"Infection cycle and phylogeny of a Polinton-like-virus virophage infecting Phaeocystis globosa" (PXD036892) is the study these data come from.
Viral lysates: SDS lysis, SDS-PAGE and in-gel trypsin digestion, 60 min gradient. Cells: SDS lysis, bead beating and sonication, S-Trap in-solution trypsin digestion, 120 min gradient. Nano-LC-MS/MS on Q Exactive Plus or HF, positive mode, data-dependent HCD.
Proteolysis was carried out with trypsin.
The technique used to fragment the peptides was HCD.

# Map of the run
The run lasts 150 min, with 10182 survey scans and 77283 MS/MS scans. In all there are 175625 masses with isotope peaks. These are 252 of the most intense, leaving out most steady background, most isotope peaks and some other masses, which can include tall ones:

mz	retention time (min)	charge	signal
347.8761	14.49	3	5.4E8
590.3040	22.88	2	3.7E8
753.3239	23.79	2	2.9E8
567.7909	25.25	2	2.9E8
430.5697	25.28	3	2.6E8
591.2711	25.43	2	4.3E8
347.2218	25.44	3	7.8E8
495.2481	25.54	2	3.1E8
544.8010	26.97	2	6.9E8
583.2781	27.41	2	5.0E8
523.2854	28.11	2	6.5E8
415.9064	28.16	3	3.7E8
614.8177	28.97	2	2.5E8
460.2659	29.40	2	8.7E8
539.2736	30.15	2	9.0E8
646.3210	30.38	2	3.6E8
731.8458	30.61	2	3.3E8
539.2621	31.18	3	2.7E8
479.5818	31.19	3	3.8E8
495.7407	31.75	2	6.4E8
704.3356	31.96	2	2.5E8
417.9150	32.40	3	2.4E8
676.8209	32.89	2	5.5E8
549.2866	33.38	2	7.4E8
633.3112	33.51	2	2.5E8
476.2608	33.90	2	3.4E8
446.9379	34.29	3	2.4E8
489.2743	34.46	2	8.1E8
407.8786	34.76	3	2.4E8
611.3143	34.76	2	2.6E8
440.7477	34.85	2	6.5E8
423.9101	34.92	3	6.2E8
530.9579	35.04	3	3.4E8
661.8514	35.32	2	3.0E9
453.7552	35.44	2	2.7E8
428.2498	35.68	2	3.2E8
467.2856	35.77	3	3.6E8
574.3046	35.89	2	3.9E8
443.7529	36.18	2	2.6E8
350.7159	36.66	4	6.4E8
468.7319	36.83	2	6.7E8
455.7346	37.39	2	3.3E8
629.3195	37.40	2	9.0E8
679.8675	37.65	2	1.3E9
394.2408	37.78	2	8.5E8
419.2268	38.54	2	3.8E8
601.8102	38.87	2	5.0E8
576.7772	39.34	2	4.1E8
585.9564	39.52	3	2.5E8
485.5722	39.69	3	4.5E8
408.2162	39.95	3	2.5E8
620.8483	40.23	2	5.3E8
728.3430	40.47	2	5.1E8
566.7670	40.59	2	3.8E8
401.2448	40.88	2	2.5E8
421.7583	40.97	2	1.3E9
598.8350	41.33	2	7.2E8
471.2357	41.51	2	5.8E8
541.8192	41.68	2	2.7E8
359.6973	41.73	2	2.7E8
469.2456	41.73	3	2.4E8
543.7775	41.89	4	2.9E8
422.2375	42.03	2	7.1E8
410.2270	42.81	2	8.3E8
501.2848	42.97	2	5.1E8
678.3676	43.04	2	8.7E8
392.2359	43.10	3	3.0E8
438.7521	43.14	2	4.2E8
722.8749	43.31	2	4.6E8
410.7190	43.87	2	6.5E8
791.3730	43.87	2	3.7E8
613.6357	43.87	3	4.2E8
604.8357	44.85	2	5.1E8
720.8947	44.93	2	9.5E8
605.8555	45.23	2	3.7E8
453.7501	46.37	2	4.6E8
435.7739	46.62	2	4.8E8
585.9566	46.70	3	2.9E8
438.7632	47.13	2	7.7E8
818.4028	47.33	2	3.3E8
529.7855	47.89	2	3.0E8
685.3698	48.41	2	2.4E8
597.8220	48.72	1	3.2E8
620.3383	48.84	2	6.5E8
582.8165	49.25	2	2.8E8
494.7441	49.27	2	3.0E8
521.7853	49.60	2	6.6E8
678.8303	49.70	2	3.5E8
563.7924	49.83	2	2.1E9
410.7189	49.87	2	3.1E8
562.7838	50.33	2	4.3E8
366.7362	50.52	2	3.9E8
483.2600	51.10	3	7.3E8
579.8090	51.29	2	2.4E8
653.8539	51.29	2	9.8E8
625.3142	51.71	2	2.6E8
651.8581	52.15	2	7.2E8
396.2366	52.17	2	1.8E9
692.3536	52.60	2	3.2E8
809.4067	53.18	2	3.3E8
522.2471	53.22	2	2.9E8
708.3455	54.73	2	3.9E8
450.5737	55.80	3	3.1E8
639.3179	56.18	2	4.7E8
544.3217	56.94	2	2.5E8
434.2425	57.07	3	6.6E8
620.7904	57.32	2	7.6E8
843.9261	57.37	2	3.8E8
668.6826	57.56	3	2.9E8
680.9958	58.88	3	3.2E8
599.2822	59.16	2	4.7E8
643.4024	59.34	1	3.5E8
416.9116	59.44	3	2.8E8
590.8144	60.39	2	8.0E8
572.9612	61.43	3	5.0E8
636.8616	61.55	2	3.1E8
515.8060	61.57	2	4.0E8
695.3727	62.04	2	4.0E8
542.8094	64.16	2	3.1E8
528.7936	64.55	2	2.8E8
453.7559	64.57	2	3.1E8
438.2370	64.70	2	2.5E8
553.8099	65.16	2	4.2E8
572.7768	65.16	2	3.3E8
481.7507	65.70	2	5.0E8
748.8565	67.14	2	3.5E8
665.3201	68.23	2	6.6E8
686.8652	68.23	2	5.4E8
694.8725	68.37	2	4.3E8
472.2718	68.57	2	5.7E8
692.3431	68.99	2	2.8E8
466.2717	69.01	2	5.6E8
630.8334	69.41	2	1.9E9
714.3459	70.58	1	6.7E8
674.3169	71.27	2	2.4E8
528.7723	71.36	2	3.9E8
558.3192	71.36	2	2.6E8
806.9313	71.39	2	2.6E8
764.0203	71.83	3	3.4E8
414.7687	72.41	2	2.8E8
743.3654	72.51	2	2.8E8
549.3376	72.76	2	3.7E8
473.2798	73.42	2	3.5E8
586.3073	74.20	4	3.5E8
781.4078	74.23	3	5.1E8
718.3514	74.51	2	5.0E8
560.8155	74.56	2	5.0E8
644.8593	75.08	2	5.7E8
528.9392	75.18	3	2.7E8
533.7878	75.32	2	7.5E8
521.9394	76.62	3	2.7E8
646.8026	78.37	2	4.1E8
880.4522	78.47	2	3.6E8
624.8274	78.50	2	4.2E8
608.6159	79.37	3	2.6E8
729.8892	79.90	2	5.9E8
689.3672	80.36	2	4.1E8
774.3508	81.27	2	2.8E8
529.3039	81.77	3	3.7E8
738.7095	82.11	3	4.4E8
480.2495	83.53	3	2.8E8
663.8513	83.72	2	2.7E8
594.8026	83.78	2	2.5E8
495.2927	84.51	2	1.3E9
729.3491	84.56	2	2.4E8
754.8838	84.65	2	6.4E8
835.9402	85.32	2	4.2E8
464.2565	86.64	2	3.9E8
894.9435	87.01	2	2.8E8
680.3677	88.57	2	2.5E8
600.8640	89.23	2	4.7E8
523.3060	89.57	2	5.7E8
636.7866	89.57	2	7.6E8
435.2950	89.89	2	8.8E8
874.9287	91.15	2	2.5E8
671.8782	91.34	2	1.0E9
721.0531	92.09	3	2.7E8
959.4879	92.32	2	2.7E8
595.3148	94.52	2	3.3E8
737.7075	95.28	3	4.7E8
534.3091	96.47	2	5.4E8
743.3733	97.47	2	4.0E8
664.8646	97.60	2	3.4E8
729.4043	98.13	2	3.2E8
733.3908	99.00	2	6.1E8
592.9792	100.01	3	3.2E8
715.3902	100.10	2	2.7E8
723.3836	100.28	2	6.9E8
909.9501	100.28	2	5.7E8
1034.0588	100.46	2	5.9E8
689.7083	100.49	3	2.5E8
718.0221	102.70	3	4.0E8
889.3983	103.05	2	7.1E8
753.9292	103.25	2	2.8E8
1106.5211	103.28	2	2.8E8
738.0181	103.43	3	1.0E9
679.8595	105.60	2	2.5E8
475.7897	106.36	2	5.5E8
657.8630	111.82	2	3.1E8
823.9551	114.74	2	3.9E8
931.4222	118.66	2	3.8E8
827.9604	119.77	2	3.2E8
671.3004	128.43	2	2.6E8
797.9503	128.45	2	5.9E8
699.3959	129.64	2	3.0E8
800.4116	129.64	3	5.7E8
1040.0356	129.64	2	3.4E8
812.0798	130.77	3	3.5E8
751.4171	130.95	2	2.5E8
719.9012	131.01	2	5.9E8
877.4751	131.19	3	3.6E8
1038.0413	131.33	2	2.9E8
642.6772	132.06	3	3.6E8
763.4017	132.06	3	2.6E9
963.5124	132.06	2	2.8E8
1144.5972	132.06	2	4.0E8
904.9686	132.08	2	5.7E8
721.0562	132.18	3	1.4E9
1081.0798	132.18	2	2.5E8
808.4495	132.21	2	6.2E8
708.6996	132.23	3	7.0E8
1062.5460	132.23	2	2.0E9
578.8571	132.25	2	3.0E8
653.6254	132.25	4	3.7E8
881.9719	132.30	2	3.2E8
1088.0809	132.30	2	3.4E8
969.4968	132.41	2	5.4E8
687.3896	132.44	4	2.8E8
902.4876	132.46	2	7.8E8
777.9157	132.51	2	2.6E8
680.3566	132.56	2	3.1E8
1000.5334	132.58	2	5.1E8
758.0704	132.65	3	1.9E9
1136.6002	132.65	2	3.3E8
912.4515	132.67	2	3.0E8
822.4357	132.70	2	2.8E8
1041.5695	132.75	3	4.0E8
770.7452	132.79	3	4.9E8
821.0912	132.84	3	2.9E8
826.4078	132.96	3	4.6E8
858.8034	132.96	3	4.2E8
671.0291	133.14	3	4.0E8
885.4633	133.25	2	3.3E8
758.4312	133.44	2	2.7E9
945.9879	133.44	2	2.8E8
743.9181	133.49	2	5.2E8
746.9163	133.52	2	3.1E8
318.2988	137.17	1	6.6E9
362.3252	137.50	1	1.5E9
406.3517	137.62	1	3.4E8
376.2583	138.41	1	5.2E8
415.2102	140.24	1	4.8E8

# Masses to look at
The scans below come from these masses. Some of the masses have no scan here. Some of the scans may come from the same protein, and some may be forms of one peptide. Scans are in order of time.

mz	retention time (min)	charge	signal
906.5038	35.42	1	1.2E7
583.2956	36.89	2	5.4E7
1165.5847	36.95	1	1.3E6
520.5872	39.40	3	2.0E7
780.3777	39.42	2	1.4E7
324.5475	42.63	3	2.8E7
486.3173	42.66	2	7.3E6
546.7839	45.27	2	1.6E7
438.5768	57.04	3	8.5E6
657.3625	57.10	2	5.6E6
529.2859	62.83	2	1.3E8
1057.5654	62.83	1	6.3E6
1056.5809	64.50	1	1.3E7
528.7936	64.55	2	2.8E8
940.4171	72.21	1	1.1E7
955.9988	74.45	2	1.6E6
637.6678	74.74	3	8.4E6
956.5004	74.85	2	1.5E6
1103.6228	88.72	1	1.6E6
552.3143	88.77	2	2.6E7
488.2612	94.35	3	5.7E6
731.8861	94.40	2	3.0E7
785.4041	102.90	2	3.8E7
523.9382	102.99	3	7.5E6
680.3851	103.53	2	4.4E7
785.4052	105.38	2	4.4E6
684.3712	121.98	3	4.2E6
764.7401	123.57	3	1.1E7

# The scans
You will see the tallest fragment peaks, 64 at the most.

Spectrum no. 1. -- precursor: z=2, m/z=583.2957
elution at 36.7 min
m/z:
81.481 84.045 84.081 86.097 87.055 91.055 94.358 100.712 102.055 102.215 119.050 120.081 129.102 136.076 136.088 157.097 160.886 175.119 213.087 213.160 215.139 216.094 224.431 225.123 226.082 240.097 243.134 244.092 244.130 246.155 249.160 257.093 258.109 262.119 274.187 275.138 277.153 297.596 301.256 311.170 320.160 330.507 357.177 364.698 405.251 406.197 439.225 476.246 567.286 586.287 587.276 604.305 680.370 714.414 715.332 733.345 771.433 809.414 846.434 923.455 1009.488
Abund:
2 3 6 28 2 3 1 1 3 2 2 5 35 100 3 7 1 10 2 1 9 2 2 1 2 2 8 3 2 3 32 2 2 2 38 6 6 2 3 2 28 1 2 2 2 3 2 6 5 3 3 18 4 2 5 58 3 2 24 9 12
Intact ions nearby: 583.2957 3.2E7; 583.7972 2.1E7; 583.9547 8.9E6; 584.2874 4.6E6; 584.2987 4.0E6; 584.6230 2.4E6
First choice: GVYIEQSDVR (very strong)
Protein: Mg-protoporphyrin IX chelatase (PANT1444_LOCUS14427, A0A7S0EX97, Phaeocystis antarctica)
Fragment annotation:
  84.05 imm E-H2O
  86.10 imm L/I
  102.06 imm E
  129.10 a2
  136.08 imm Y
  157.10 b2
  175.12 y1
  215.14 int(IE-CO)
  225.12 int(IE-H2O)
  240.10 int(EQ-H2O)
  243.13 int(IE)
  249.16 int(YI-CO)
  258.11 int(EQ)
  274.19 y2
  277.15 int(YI)
  320.16 b3
  406.20 int(YIE)
  476.25 y4
  587.28 y5-NH3
  604.31 y5
  715.33 y6-H2O
  733.35 y6
  846.43 y7
  1009.49 y8

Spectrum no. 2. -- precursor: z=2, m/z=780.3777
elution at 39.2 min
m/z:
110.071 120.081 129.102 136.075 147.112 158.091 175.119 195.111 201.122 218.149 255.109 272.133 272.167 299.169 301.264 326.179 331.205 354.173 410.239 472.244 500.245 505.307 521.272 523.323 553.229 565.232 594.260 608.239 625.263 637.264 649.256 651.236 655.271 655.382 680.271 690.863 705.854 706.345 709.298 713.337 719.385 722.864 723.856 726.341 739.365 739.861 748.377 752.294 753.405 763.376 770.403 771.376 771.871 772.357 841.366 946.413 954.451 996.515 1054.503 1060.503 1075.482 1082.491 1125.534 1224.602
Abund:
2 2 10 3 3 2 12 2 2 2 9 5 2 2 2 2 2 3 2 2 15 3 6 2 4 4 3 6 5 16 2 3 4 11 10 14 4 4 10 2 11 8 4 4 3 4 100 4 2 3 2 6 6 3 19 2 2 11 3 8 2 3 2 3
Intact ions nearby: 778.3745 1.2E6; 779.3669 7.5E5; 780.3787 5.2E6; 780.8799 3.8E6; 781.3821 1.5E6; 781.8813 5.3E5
First choice: DRVEPEDLQM[Oxidation]GVR (very strong)
Protein: Mg-protoporphyrin IX chelatase (PANT1444_LOCUS14427, A0A7S0EX97, Phaeocystis antarctica)
Fragment annotation:
  158.09 y1-NH3
  175.12 y1
  255.11 b2-NH3
  272.13 b2
  331.21 y3
  354.17 b3-NH3
  500.25 b4
  655.38 y6-CH4SO
  690.86 y12-CH4SO++
  719.39 y6
  722.86 y12++
  726.34 b6
  748.38 precursor-CH4SO++
  771.38 precursor-H2O++
  771.87 precursor-NH3++
  841.37 b7
  954.45 b8
  996.52 y9-CH4SO
  1060.50 y9

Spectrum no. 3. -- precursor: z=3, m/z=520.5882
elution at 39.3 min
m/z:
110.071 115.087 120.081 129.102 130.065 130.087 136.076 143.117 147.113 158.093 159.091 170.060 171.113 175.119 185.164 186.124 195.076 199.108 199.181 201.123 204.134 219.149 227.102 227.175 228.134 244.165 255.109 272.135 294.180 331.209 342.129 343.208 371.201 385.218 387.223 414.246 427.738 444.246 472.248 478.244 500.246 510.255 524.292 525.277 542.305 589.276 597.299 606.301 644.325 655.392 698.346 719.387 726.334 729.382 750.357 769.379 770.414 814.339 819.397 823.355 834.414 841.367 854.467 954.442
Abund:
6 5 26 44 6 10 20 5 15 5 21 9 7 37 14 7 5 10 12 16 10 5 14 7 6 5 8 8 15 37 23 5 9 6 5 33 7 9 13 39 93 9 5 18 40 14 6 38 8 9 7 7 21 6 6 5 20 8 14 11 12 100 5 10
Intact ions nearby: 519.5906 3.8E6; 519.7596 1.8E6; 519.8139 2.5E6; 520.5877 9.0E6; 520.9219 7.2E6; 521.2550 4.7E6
Same neutral mass as scan 2, at another charge and at about the same time. Shared peaks include scan 2's b2, b4, b6, b7, y1, y3 and y6.
First choice: DRVEPEDLQM[Oxidation]GVR (very strong)
Protein: Mg-protoporphyrin IX chelatase (PANT1444_LOCUS14427, A0A7S0EX97, Phaeocystis antarctica)
Fragment annotation:
  158.09 y1-NH3
  175.12 y1
  199.11 int(EP-CO)
  227.10 int(EP)
  255.11 b2-NH3
  272.14 b2
  331.21 y3
  342.13 int(PED)
  343.21 a3
  371.20 b3
  385.22 int(RVE)
  414.25 y4-CH4SO
  472.25 a4
  478.24 y4
  500.25 b4
  542.31 y5-CH4SO
  589.28 y5-NH3
  597.30 b5
  606.30 y5
  655.39 y6-CH4SO
  698.35 a6
  719.39 y6
  726.33 b6
  770.41 y7-CH4SO
  823.36 b7-H2O
  834.41 y7
  841.37 b7

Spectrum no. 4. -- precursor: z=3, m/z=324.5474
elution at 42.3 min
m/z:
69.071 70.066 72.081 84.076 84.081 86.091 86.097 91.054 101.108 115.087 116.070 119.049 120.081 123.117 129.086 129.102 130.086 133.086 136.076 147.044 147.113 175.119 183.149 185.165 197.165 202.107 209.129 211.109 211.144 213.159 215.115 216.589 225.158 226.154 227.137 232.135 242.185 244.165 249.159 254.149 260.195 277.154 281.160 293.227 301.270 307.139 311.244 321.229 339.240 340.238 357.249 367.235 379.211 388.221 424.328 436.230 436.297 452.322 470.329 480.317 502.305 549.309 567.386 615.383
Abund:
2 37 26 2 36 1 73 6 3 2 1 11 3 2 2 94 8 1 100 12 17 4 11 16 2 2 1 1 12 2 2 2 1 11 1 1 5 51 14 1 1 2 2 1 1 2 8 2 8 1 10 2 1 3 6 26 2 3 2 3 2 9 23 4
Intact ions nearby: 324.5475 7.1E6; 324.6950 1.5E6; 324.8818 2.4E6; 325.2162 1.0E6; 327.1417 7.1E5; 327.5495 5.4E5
First choice: YIKPILPK (very strong)
Protein: Mg-protoporphyrin IX chelatase (PANT1444_LOCUS14427, A0A7S0EX97, Phaeocystis antarctica)
Fragment annotation:
  70.07 imm P
  84.08 imm K-NH3
  86.10 imm L/I
  101.11 imm K
  129.10 y1-H2O
  130.09 y1-NH3
  136.08 imm Y
  147.11 y1
  183.15 int(PI-CO)
  211.14 int(PI)
  226.15 y2-H2O
  227.14 y2-NH3
  242.19 int(IK)
  244.17 y2
  249.16 a2
  277.15 b2
  339.24 y3-H2O
  357.25 y3
  388.22 b3-NH3
  452.32 y4-H2O
  470.33 y4
  502.31 b4
  567.39 y5
  615.38 b5

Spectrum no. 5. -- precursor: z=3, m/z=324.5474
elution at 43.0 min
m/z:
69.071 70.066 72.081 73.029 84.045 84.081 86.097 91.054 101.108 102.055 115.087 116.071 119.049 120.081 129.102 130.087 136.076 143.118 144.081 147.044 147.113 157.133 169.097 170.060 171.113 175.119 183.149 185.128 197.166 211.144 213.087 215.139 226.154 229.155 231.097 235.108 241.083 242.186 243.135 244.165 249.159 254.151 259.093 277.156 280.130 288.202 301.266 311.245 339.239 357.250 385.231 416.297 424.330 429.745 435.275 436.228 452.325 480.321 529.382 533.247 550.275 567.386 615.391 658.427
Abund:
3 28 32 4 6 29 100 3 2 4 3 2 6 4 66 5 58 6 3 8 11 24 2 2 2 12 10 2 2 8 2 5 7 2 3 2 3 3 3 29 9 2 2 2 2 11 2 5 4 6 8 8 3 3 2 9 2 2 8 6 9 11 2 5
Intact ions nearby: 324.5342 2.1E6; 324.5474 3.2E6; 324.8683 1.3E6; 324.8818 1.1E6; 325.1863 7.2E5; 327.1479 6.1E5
The same precursor as scan 4. The peaks in common include scan 4's b2, b5, y1, y2, y3 and y5.
First choice: YIKPILPK (very strong)
Protein: Mg-protoporphyrin IX chelatase (PANT1444_LOCUS14427, A0A7S0EX97, Phaeocystis antarctica)
Fragment annotation:
  70.07 imm P
  84.08 imm K-NH3
  86.10 imm L/I
  101.11 imm K
  129.10 y1-H2O
  130.09 y1-NH3
  136.08 imm Y
  147.11 y1
  183.15 int(PI-CO)
  211.14 int(PI)
  226.15 y2-H2O
  242.19 int(IK)
  244.17 y2
  249.16 a2
  277.16 b2
  339.24 y3-H2O
  357.25 y3
  452.33 y4-H2O
  567.39 y5
  615.39 b5

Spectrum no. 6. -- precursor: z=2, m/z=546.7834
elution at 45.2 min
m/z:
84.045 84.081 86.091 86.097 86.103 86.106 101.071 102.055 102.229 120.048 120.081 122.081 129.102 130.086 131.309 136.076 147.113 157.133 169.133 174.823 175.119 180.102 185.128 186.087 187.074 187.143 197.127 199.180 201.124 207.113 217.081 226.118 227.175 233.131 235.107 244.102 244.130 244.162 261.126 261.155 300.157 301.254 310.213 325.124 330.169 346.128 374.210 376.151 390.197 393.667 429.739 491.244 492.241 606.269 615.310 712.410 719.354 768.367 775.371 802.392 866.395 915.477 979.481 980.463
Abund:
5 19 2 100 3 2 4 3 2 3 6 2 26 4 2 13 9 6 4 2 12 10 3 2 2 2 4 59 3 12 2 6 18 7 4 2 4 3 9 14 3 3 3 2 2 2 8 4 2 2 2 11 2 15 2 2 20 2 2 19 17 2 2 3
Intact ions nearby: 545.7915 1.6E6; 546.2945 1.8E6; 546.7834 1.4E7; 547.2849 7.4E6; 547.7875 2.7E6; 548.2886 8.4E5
First choice: LLM[Oxidation]LDTENK (very strong)
Protein: Mg-protoporphyrin IX chelatase (PANT1444_LOCUS14427, A0A7S0EX97, Phaeocystis antarctica)
Fragment annotation:
  84.05 imm E-H2O
  84.08 imm K-NH3
  86.10 imm L/I
  102.06 imm E
  129.10 y1-H2O
  130.09 y1-NH3
  147.11 y1
  199.18 a2
  217.08 int(DT)
  227.18 b2
  233.13 int(LM[Oxidation]-CO)
  244.13 y2-NH3
  261.13 int(LM[Oxidation])
  261.16 y2
  310.21 b3-CH4SO
  374.21 b3
  376.15 int(M[Oxidation]LD)
  390.20 y3
  491.24 y4
  606.27 y5
  719.35 y6
  802.39 y7-CH4SO
  866.40 y7
  915.48 y8-CH4SO
  979.48 y8

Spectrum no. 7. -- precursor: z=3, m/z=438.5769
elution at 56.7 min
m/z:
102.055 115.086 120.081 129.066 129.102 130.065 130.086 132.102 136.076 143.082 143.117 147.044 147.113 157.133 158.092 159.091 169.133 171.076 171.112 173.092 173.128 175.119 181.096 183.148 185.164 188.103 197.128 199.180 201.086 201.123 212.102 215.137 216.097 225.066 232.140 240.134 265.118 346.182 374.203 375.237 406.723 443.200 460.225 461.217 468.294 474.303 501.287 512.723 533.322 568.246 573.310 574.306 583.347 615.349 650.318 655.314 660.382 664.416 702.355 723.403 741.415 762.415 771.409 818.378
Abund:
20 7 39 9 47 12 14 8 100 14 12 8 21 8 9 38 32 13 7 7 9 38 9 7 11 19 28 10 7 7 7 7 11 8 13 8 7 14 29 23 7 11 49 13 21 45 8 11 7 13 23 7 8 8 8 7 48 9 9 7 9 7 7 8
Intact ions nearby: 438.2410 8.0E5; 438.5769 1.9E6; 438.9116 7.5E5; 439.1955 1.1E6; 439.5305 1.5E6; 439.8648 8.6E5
First choice: EKGLLAEINNGR (very strong)
Protein: Chlorophyll a-b binding protein, chloroplastic (PANT1444_LOCUS19392, A0A7S0I1P5, Phaeocystis antarctica)
Fragment annotation:
  102.06 a1
  158.09 y1-NH3
  175.12 y1
  232.14 y2
  240.13 b2-H2O
  346.18 y3
  443.20 y4-NH3
  460.23 y4
  573.31 y5
  702.36 y6
  723.40 b7-H2O
  741.42 b7

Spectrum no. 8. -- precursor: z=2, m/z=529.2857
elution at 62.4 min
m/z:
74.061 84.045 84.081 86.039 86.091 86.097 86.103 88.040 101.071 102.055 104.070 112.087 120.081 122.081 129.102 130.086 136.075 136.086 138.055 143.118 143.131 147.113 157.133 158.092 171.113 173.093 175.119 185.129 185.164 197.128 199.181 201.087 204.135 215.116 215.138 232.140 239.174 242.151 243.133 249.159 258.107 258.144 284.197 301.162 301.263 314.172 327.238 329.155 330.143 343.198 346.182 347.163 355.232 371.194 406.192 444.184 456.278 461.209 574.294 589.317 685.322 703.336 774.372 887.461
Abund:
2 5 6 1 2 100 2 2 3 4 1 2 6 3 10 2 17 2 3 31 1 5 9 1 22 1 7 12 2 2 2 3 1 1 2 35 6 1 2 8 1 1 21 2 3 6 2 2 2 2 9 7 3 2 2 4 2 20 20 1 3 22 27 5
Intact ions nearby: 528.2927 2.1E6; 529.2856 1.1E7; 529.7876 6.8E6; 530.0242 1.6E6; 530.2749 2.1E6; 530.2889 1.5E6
First choice: GLLAEINN[Deamidated]GR (moderate); else GLLAEIN[Deamidated]NGR (very weak)
Protein: Chlorophyll a-b binding protein, chloroplastic (PANT1444_LOCUS19392, A0A7S0I1P5, Phaeocystis antarctica)
Fragment annotation (top candidate):
  84.05 imm E-H2O
  86.10 imm L/I
  102.06 imm E
  112.09 imm R-NH3
  143.12 a2
  157.13 int(LA-CO)
  158.09 y1-NH3
  171.11 b2
  173.09 int(AE-CO)
  175.12 y1
  185.13 int(LA)
  201.09 int(AE)
  215.12 y2-NH3
  215.14 int(EI-CO)
  232.14 y2
  243.13 int(EI)
  284.20 b3
  314.17 int(LAE)
  327.24 a4
  329.16 y3-H2O
  330.14 y3-NH3
  347.16 y3
  355.23 b4
  444.18 y4-NH3
  461.21 y4
  574.29 y5
  685.32 y6-H2O
  703.34 y6
  774.37 y7
  887.46 y8

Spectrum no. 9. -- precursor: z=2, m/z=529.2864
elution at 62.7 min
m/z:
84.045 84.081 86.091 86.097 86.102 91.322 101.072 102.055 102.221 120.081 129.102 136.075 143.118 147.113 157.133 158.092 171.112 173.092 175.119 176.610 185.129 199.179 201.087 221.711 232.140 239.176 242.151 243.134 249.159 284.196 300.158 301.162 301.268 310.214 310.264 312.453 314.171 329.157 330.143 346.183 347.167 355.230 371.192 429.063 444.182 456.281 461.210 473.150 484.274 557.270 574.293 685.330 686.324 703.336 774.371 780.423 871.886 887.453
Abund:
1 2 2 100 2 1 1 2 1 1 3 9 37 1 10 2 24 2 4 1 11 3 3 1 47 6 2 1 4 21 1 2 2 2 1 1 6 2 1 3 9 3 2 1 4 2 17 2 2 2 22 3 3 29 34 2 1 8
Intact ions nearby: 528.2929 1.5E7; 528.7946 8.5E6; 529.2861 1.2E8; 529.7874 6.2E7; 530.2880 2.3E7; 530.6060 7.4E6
First choice: GLLAEINN[Deamidated]GR (very strong)
Protein: Chlorophyll a-b binding protein, chloroplastic (PANT1444_LOCUS19392, A0A7S0I1P5, Phaeocystis antarctica)
Fragment annotation:
  84.05 imm E-H2O
  86.10 imm L/I
  102.06 imm E
  143.12 a2
  157.13 int(LA-CO)
  158.09 y1-NH3
  171.11 b2
  173.09 int(AE-CO)
  175.12 y1
  185.13 int(LA)
  201.09 int(AE)
  232.14 y2
  243.13 int(EI)
  284.20 b3
  314.17 int(LAE)
  329.16 y3-H2O
  330.14 y3-NH3
  347.17 y3
  355.23 b4
  444.18 y4-NH3
  456.28 a5
  461.21 y4
  484.27 b5
  557.27 y5-NH3
  574.29 y5
  685.33 y6-H2O
  703.34 y6
  774.37 y7
  887.45 y8

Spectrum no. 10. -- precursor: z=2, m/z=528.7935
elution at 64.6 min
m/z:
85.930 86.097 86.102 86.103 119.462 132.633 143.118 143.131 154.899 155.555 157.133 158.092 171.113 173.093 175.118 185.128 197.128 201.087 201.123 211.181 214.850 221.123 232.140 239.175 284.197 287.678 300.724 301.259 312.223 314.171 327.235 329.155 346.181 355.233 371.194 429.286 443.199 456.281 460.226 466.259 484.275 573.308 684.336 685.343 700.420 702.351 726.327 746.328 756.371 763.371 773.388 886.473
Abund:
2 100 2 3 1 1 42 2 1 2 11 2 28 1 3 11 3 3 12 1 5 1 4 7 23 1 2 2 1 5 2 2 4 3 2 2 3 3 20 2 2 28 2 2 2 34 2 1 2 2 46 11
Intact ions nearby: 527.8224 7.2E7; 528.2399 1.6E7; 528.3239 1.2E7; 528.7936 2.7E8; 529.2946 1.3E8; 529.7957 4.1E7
Relative to scan 9, this peptide measures about 0.99 Da lighter. Recurring here: that scan's b2, b3, b4, b5, y1 and y2. Shifted by that mass: scan 9's y3 to 346.18, y4 to 460.23, y5 to 573.31, y6 to 702.35, y7 to 773.39.
First choice: GLLAEINNGR (very strong)
Protein: Chlorophyll a-b binding protein, chloroplastic (PANT1444_LOCUS19392, A0A7S0I1P5, Phaeocystis antarctica)
Fragment annotation:
  86.10 imm L/I
  143.12 a2
  157.13 int(LA-CO)
  158.09 y1-NH3
  171.11 b2
  173.09 int(AE-CO)
  175.12 y1
  185.13 int(LA)
  201.09 int(AE)
  232.14 y2
  284.20 b3
  314.17 int(LAE)
  329.16 y3-NH3
  346.18 y3
  355.23 b4
  443.20 y4-NH3
  456.28 a5
  460.23 y4
  484.28 b5
  573.31 y5
  684.34 y6-H2O
  702.35 y6
  773.39 y7
  886.47 y8

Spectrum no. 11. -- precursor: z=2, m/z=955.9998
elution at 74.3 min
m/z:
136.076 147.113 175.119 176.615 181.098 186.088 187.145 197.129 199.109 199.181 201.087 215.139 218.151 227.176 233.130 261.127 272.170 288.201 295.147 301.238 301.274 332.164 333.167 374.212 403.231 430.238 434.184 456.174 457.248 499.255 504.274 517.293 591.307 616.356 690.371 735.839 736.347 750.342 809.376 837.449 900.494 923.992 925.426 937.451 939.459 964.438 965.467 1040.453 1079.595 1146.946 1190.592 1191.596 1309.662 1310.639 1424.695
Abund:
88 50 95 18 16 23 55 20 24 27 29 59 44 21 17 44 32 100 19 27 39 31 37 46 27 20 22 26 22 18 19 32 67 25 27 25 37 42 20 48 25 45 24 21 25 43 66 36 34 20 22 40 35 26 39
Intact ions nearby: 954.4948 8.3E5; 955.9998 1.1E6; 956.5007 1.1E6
Compared with scan 6, this peptide measures about 818.43 Da heavier. Recurring here: that scan's b2, b3 and y1. Shifted by that mass: that scan's y2 to 1079.60 (y10 here), y4 to 1309.66 (y12 here), y5 to 1424.70 (y13 here).
First choice: LLM[Oxidation]LDTENKFVSTGQAK (very strong)
Protein: Mg-protoporphyrin IX chelatase (PANT1444_LOCUS14427, A0A7S0EX97, Phaeocystis antarctica)
Fragment annotation:
  147.11 y1
  199.18 a2
  218.15 y2
  227.18 b2
  374.21 b3
  403.23 y4
  504.27 y5
  591.31 y6
  690.37 y7
  837.45 y8
  1079.60 y10
  1191.60 y11-NH3
  1309.66 y12
  1424.70 y13

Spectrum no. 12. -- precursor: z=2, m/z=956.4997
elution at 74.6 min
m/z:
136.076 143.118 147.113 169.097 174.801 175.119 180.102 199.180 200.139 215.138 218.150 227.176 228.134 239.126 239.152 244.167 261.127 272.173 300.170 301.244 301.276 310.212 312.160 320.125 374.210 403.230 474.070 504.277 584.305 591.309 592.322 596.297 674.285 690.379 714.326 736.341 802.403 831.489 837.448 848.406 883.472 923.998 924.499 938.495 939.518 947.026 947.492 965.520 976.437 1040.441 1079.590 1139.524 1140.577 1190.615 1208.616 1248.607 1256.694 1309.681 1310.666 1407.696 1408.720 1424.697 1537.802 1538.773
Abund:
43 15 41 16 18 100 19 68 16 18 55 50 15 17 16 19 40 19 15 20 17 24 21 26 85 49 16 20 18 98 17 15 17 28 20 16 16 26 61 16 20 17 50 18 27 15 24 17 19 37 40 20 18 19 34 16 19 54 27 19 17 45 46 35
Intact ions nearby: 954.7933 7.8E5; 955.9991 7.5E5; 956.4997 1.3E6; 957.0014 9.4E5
First choice: LLM[Oxidation]LDTENKFVSTGQAK picked at isotope +1 (very strong)
Protein: Mg-protoporphyrin IX chelatase (PANT1444_LOCUS14427, A0A7S0EX97, Phaeocystis antarctica)
Fragment annotation:
  147.11 y1
  199.18 a2
  200.14 y2-H2O
  218.15 y2
  227.18 b2
  261.13 int(LM[Oxidation])
  310.21 b3-CH4SO
  374.21 b3
  403.23 y4
  504.28 y5
  584.31 b5-H2O
  591.31 y6
  596.30 y11-NH3++
  690.38 y7
  837.45 y8
  924.00 precursor-CH4SO++
  924.50 precursor-CH4SO++ isotope
  947.49 precursor-NH3++
  1079.59 y10
  1190.62 y11-H2O
  1208.62 y11
  1256.69 b11-CH4SO
  1309.68 y12
  1424.70 y13
  1537.80 y14

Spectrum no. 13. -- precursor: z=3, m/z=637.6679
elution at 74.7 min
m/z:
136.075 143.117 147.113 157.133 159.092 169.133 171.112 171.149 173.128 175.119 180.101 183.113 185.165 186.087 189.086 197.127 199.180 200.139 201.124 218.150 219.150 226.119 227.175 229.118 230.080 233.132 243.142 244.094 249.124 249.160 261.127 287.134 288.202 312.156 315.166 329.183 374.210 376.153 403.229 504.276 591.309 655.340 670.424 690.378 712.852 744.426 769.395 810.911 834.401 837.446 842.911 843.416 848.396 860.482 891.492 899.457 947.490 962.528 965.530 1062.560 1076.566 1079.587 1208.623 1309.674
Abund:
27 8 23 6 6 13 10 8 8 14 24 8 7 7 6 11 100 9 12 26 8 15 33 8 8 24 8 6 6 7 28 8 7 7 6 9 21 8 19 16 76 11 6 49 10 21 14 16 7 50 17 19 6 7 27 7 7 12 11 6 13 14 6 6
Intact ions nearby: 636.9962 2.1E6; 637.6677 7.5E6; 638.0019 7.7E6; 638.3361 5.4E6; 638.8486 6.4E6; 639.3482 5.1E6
The same neutral mass as scan 11, in a different charge state and at about the same time. Shared peaks include scan 11's y2, y4, y5, y6, y7, y8, y10 and y12.
First choice: LLM[Oxidation]LDTENKFVSTGQAK (very strong)
Protein: Mg-protoporphyrin IX chelatase (PANT1444_LOCUS14427, A0A7S0EX97, Phaeocystis antarctica)
Fragment annotation:
  147.11 y1
  186.09 int(GQ)
  189.09 int(ST)
  199.18 a2
  200.14 y2-H2O
  201.12 y2-NH3
  218.15 y2
  227.18 b2
  229.12 int(LD)
  233.13 int(LM[Oxidation]-CO)
  243.14 int(NK)
  244.09 int(EN)
  261.13 int(LM[Oxidation])
  287.13 int(TGQ)
  329.18 y3-NH3
  374.21 b3
  376.15 int(M[Oxidation]LD)
  403.23 y4
  504.28 y5
  591.31 y6
  655.34 y12++
  690.38 y7
  712.85 y13++
  769.40 y14++
  810.91 y15-CH4SO++
  834.40 y15-NH3++
  837.45 y8
  842.91 y15++
  843.42 y15++ isotope
  899.46 y16++
  965.53 y9
  1062.56 y10-NH3
  1079.59 y10
  1208.62 y11
  1309.67 y12

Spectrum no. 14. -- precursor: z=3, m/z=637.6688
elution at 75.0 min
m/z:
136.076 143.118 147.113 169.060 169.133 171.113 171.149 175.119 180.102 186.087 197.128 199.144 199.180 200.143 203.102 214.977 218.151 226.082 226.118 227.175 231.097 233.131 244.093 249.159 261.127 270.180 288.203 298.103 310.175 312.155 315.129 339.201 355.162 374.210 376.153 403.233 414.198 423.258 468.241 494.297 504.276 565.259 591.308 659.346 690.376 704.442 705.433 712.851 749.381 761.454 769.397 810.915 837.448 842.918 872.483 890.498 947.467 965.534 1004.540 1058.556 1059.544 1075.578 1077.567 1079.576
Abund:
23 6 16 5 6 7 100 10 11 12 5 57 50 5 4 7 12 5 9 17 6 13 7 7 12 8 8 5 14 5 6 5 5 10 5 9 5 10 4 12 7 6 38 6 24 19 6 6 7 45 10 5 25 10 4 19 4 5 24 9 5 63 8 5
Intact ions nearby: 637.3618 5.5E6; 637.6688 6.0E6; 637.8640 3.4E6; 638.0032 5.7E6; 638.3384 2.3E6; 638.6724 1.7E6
The same neutral mass as scan 11, at another charge. Shared peaks include scan 11's y1, y2, y4, y5, y6, y7, y8 and y10.
First choice: LLM[Oxidation]LDTENKFVSTGQAK (very strong)
Protein: Mg-protoporphyrin IX chelatase (PANT1444_LOCUS14427, A0A7S0EX97, Phaeocystis antarctica)
Fragment annotation:
  147.11 y1
  199.18 a2
  218.15 y2
  227.18 b2
  374.21 b3
  376.15 int(M[Oxidation]LD)
  403.23 y4
  504.28 y5
  591.31 y6
  690.38 y7
  712.85 y13++
  769.40 y14++
  810.92 y15-CH4SO++
  837.45 y8
  842.92 y15++
  965.53 y9
  1079.58 y10

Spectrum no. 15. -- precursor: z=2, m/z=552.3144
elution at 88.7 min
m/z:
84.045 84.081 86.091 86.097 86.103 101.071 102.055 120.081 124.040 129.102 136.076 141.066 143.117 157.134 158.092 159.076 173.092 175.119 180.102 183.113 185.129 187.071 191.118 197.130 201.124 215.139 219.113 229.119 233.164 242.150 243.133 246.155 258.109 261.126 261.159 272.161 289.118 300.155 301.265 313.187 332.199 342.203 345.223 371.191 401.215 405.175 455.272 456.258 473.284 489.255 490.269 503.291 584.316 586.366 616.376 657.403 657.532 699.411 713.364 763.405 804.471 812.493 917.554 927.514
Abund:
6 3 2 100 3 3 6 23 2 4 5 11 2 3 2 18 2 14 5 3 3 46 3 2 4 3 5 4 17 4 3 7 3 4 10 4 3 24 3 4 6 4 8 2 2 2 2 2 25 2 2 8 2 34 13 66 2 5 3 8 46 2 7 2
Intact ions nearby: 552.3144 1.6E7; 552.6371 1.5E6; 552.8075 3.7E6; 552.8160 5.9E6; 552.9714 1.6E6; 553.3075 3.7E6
First choice: GELFAIQVAR (very strong)
Protein: Mg-protoporphyrin IX chelatase (PANT1444_LOCUS14427, A0A7S0EX97, Phaeocystis antarctica)
Fragment annotation:
  84.05 imm E-H2O
  86.10 imm L/I
  101.07 imm Q
  102.06 imm E
  120.08 imm F
  157.13 int(AI-CO)
  158.09 y1-NH3
  159.08 a2
  175.12 y1
  185.13 int(AI)
  187.07 b2
  191.12 int(FA-CO)
  215.14 int(EL-CO)
  219.11 int(FA)
  233.16 int(LF-CO)
  242.15 int(IQ)
  243.13 int(EL)
  246.16 y2
  261.16 int(LF)
  272.16 a3
  300.16 b3
  313.19 int(AIQ)
  332.20 int(LFA)
  345.22 y3
  455.27 y4-H2O
  456.26 y4-NH3
  473.28 y4
  586.37 y5
  657.40 y6
  804.47 y7
  917.55 y8

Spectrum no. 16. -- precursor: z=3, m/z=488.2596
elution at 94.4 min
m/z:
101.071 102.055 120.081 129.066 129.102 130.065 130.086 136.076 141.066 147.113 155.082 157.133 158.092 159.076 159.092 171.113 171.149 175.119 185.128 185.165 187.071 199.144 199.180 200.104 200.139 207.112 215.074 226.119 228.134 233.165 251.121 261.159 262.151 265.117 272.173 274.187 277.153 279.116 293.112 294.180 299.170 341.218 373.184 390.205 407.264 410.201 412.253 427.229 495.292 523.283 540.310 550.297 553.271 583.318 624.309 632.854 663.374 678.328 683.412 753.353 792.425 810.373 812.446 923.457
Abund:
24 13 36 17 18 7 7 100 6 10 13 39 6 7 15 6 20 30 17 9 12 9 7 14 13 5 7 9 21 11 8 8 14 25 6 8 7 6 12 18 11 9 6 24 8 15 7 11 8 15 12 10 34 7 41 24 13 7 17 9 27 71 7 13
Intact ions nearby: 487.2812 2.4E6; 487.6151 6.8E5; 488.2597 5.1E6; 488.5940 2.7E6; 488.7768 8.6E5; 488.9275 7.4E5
First choice: GAAINLLGEAYQSR (very strong)
Protein: Mg-protoporphyrin IX chelatase (PANT1444_LOCUS14427, A0A7S0EX97, Phaeocystis antarctica)
Fragment annotation:
  101.07 a2
  102.06 imm E
  129.07 b2
  136.08 imm Y
  157.13 int(AI-CO)
  158.09 y1-NH3
  159.08 int(GE-CO)
  171.11 int(LG)
  175.12 y1
  185.13 int(AI)
  187.07 int(GE)
  200.10 b3
  200.14 int(IN-CO)
  228.13 int(IN)
  262.15 y2
  299.17 int(AIN)
  341.22 int(INL)
  373.18 y3-NH3
  390.21 y3
  410.20 b5-NH3
  412.25 int(AINL)
  427.23 b5
  523.28 b6-NH3
  540.31 b6
  553.27 y4
  624.31 y5
  753.35 y6
  810.37 y7
  923.46 y8

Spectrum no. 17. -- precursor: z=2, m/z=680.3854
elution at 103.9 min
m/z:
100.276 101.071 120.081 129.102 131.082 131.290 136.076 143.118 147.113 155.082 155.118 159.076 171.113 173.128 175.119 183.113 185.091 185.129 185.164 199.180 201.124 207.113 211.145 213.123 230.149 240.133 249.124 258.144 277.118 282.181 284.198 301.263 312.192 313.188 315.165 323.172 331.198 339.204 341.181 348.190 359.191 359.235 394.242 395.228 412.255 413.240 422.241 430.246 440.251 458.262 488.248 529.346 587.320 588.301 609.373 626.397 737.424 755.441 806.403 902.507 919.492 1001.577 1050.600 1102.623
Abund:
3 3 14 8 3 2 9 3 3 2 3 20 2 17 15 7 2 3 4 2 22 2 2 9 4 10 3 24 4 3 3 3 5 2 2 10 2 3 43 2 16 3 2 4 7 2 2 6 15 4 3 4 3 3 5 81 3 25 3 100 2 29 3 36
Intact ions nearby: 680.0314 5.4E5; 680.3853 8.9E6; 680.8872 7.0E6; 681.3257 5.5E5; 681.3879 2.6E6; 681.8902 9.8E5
First choice: TGVTVFEPGLLAR (very strong)
Protein: Mg-protoporphyrin IX chelatase (PANT1444_LOCUS14427, A0A7S0EX97, Phaeocystis antarctica)
Fragment annotation:
  120.08 imm F
  131.08 a2
  143.12 int(GL-CO)
  155.08 int(PG)
  159.08 b2
  171.11 int(GL)
  173.13 int(VT-CO)
  175.12 y1
  183.11 int(VT-H2O)
  185.13 int(LA)
  201.12 int(VT)
  230.15 a3
  240.13 b3-H2O
  249.12 int(FE-CO)
  258.14 b3
  277.12 int(FE)
  284.20 int(GLL)
  331.20 a4
  341.18 b4-H2O
  348.19 int(TVF)
  359.19 b4
  359.24 y3
  440.25 b5-H2O
  458.26 b5
  529.35 y5
  587.32 b6-H2O
  609.37 y6-NH3
  626.40 y6
  737.42 y7-H2O
  755.44 y7
  902.51 y8
  1001.58 y9
  1102.62 y10

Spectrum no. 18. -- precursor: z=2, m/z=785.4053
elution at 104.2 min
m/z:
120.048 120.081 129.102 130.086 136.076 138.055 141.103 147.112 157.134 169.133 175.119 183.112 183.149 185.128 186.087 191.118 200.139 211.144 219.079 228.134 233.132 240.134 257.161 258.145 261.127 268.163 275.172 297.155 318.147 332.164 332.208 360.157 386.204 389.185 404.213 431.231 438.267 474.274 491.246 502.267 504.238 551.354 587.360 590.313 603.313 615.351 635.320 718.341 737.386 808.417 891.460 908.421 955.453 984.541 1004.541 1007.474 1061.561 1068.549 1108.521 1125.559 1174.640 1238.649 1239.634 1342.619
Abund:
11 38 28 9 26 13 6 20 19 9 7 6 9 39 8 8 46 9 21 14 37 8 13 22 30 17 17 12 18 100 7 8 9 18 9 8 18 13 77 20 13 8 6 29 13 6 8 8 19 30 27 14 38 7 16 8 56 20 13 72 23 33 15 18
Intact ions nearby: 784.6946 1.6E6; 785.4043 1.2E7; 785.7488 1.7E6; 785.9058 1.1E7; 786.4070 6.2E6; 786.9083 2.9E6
First choice: LAM[Oxidation]LGIM[Dioxidation]AFVAEQK (strong)
Protein: Chlorophyll a-b binding protein, chloroplastic (PANT1444_LOCUS19392, A0A7S0I1P5, Phaeocystis antarctica)
Fragment annotation:
  120.08 imm F
  129.10 y1-H2O
  130.09 y1-NH3
  147.11 y1
  157.13 a2
  185.13 b2
  257.16 y2-H2O
  258.15 y2-NH3
  268.16 b3-CH4SO
  275.17 y2
  318.15 int(M[Oxidation]LG)
  332.16 b3
  386.20 y3-H2O
  389.19 int(AM[Oxidation]LG)
  404.21 y3
  431.23 int(M[Oxidation]LGI)
  474.27 a5
  502.27 b5
  551.35 b6-CH4SO
  587.36 a6
  615.35 b6
  955.45 y8
  1125.56 y10
  1238.65 y11

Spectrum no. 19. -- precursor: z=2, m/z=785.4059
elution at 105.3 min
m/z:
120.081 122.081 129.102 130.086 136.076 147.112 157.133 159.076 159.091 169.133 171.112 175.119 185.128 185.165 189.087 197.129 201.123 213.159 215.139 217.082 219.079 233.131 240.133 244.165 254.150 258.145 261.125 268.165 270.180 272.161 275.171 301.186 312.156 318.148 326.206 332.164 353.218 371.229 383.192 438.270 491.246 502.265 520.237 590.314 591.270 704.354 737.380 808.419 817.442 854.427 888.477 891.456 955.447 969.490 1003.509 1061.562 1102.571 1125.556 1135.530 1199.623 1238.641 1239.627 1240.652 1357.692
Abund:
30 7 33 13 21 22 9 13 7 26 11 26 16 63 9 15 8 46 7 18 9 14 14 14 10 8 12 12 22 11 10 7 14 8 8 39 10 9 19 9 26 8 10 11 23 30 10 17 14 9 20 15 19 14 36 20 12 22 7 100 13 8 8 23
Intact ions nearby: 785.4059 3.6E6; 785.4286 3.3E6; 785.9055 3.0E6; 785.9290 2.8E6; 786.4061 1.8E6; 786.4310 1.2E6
Same precursor as scan 18. Recurring here: scan 18's b2, b3, b5, y1, y2, y8, y10 and y11.
First choice: LAM[Oxidation]LGIM[Dioxidation]AFVAEQK (strong)
Protein: Chlorophyll a-b binding protein, chloroplastic (PANT1444_LOCUS19392, A0A7S0I1P5, Phaeocystis antarctica)
Fragment annotation:
  120.08 imm F
  129.10 y1-H2O
  130.09 y1-NH3
  147.11 y1
  157.13 a2
  185.13 b2
  258.15 y2-NH3
  268.17 b3-CH4SO
  275.17 y2
  318.15 int(M[Oxidation]LG)
  332.16 b3
  438.27 b5-CH4SO
  502.27 b5
  704.35 y6-NH3
  955.45 y8
  1125.56 y10
  1238.64 y11

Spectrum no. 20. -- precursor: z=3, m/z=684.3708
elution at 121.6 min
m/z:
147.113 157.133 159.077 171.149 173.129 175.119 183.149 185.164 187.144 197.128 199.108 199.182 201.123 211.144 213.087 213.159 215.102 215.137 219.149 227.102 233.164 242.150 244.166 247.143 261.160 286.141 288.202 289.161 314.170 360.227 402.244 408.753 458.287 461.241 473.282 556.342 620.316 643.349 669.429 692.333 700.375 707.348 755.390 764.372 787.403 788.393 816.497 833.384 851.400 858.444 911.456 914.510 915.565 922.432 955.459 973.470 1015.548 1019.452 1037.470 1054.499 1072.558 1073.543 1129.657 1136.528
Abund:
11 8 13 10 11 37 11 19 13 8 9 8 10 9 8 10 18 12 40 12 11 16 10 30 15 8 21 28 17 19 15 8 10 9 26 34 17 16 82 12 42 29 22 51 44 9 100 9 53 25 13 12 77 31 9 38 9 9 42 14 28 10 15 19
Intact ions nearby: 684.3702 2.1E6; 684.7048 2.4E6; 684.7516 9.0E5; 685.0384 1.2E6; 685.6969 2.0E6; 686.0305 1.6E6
First choice: KAGSLVIFVVDASGSM[Oxidation]ALNR (very strong)
Protein: Mg-protoporphyrin IX chelatase (PANT1444_LOCUS14427, A0A7S0EX97, Phaeocystis antarctica)
Fragment annotation:
  159.08 int(AS)
  173.13 int(SL-CO)
  175.12 y1
  185.16 int(LV-CO)
  201.12 int(SL)
  213.16 int(LV)
  215.10 int(VD)
  219.15 int(FV-CO)
  233.16 int(IF-CO)
  247.14 int(FV)
  261.16 int(IF)
  286.14 int(VDA)
  289.16 y2
  314.17 int(VVD)
  360.23 int(VIF)
  402.24 y3
  408.75 b8++
  458.29 b9++
  461.24 int(FVVD)
  473.28 y4
  556.34 b6
  620.32 y5
  643.35 y6-CH4SO
  669.43 b7
  700.38 y7-CH4SO
  707.35 y6
  764.37 y7
  787.40 y8-CH4SO
  816.50 b8
  833.38 y8-H2O
  851.40 y8
  858.44 y9-CH4SO
  915.57 b9
  922.43 y9
  973.47 y10-CH4SO
  1019.45 y10-H2O
  1037.47 y10
  1129.66 b11
  1136.53 y11

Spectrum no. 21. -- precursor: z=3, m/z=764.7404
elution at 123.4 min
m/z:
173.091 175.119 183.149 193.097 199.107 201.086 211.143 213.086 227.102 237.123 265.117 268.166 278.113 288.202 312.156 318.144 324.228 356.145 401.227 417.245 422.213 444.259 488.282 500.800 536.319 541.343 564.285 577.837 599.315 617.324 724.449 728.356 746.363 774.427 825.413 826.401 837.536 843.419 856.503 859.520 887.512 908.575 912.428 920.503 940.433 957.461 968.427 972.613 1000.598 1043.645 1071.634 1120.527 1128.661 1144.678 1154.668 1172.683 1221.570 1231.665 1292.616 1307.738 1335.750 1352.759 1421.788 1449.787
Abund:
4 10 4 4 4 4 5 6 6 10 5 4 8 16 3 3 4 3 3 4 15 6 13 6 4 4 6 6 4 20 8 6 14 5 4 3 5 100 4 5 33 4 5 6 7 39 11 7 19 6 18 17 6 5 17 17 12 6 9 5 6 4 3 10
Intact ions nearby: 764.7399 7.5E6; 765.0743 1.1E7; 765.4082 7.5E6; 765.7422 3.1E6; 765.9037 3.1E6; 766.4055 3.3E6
First choice: YPFRPLLIATYNPEEAELR (very strong)
Protein: Mg-protoporphyrin IX chelatase (PANT1444_LOCUS14427, A0A7S0EX97, Phaeocystis antarctica)
Fragment annotation:
  173.09 int(AT)
  175.12 y1
  183.15 int(PL-CO)
  199.11 int(PE-CO)
  201.09 int(EA)
  211.14 int(PL)
  227.10 int(PE)
  237.12 int(TY-CO)
  265.12 int(TY)
  278.11 int(YN)
  288.20 y2
  324.23 int(PLL)
  356.15 int(PEE)
  401.23 int(PFR)
  417.25 y3
  422.21 y7++
  444.26 b7++
  488.28 y4
  500.80 b8++
  536.32 b9++
  577.84 b10-H2O++
  599.32 y5-H2O
  617.32 y5
  724.45 int(PFRPLL)
  728.36 y6-H2O
  746.36 y6
  774.43 b6
  825.41 y7-H2O
  826.40 y7-NH3
  843.42 y7
  859.52 a7
  887.51 b7
  940.43 y8-NH3
  957.46 y8
  1000.60 b8
  1043.65 a9
  1071.63 b9
  1120.53 y9
  1144.68 a10
  1154.67 b10-H2O
  1172.68 b10
  1221.57 y10
  1292.62 y11
  1335.75 b11
  1421.79 a12
  1449.79 b12

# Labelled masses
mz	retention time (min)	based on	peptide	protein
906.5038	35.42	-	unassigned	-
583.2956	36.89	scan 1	GVYIEQSDVR	Mg-protoporphyrin IX chelatase (A0A7S0EX97)
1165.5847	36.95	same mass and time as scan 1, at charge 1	GVYIEQSDVR	Mg-protoporphyrin IX chelatase (A0A7S0EX97)
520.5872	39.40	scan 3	DRVEPEDLQM[Oxidation]GVR	Mg-protoporphyrin IX chelatase (A0A7S0EX97)
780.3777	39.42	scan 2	DRVEPEDLQM[Oxidation]GVR	Mg-protoporphyrin IX chelatase (A0A7S0EX97)
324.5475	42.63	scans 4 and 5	YIKPILPK	Mg-protoporphyrin IX chelatase (A0A7S0EX97)
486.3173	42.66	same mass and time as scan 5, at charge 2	YIKPILPK	Mg-protoporphyrin IX chelatase (A0A7S0EX97)
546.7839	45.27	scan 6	LLM[Oxidation]LDTENK	Mg-protoporphyrin IX chelatase (A0A7S0EX97)
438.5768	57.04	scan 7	EKGLLAEINNGR	Chlorophyll a-b binding protein, chloroplastic (A0A7S0I1P5)
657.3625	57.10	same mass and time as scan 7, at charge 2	EKGLLAEINNGR	Chlorophyll a-b binding protein, chloroplastic (A0A7S0I1P5)
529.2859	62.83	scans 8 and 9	GLLAEINN[Deamidated]GR	Chlorophyll a-b binding protein, chloroplastic (A0A7S0I1P5)
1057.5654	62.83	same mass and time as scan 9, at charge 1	GLLAEINN[Deamidated]GR	Chlorophyll a-b binding protein, chloroplastic (A0A7S0I1P5)
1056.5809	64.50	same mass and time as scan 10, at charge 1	GLLAEINNGR	Chlorophyll a-b binding protein, chloroplastic (A0A7S0I1P5)
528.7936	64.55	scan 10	GLLAEINNGR	Chlorophyll a-b binding protein, chloroplastic (A0A7S0I1P5)
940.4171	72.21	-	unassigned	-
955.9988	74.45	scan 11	LLM[Oxidation]LDTENKFVSTGQAK	Mg-protoporphyrin IX chelatase (A0A7S0EX97)
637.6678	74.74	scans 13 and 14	LLM[Oxidation]LDTENKFVSTGQAK	Mg-protoporphyrin IX chelatase (A0A7S0EX97)
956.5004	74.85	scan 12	LLM[Oxidation]LDTENKFVSTGQAK picked at isotope +1	Mg-protoporphyrin IX chelatase (A0A7S0EX97)
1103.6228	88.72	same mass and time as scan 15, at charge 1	GELFAIQVAR	Mg-protoporphyrin IX chelatase (A0A7S0EX97)
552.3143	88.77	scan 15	GELFAIQVAR	Mg-protoporphyrin IX chelatase (A0A7S0EX97)
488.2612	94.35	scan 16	GAAINLLGEAYQSR	Mg-protoporphyrin IX chelatase (A0A7S0EX97)
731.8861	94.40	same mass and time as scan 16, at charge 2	GAAINLLGEAYQSR	Mg-protoporphyrin IX chelatase (A0A7S0EX97)
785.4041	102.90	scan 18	LAM[Oxidation]LGIM[Dioxidation]AFVAEQK	Chlorophyll a-b binding protein, chloroplastic (A0A7S0I1P5)
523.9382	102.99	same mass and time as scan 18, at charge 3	LAM[Oxidation]LGIM[Dioxidation]AFVAEQK	Chlorophyll a-b binding protein, chloroplastic (A0A7S0I1P5)
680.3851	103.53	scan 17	TGVTVFEPGLLAR	Mg-protoporphyrin IX chelatase (A0A7S0EX97)
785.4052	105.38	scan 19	LAM[Oxidation]LGIM[Dioxidation]AFVAEQK	Chlorophyll a-b binding protein, chloroplastic (A0A7S0I1P5)
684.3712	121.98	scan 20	KAGSLVIFVVDASGSM[Oxidation]ALNR	Mg-protoporphyrin IX chelatase (A0A7S0EX97)
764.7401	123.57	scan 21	YPFRPLLIATYNPEEAELR	Mg-protoporphyrin IX chelatase (A0A7S0EX97)

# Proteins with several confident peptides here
- Scans 1, 2, 3, 4, 5, 6, 11, 12, 13, 14, 15, 16, 17, 20 and 21: 10 peptides of Mg-protoporphyrin IX chelatase (PANT1444_LOCUS14427, A0A7S0EX97, Phaeocystis antarctica). These scans cover residues 130-142, 184-202, 291-300, 309-321, 427-434, 485-494, 501-520, 526-539 and 655-671 of its 705 residues.
- Scans 7, 8, 9, 10, 18 and 19: 3 peptides of Chlorophyll a-b binding protein, chloroplastic (PANT1444_LOCUS19392, A0A7S0I1P5, Phaeocystis antarctica). These scans cover residues 40-65 of its 109 residues.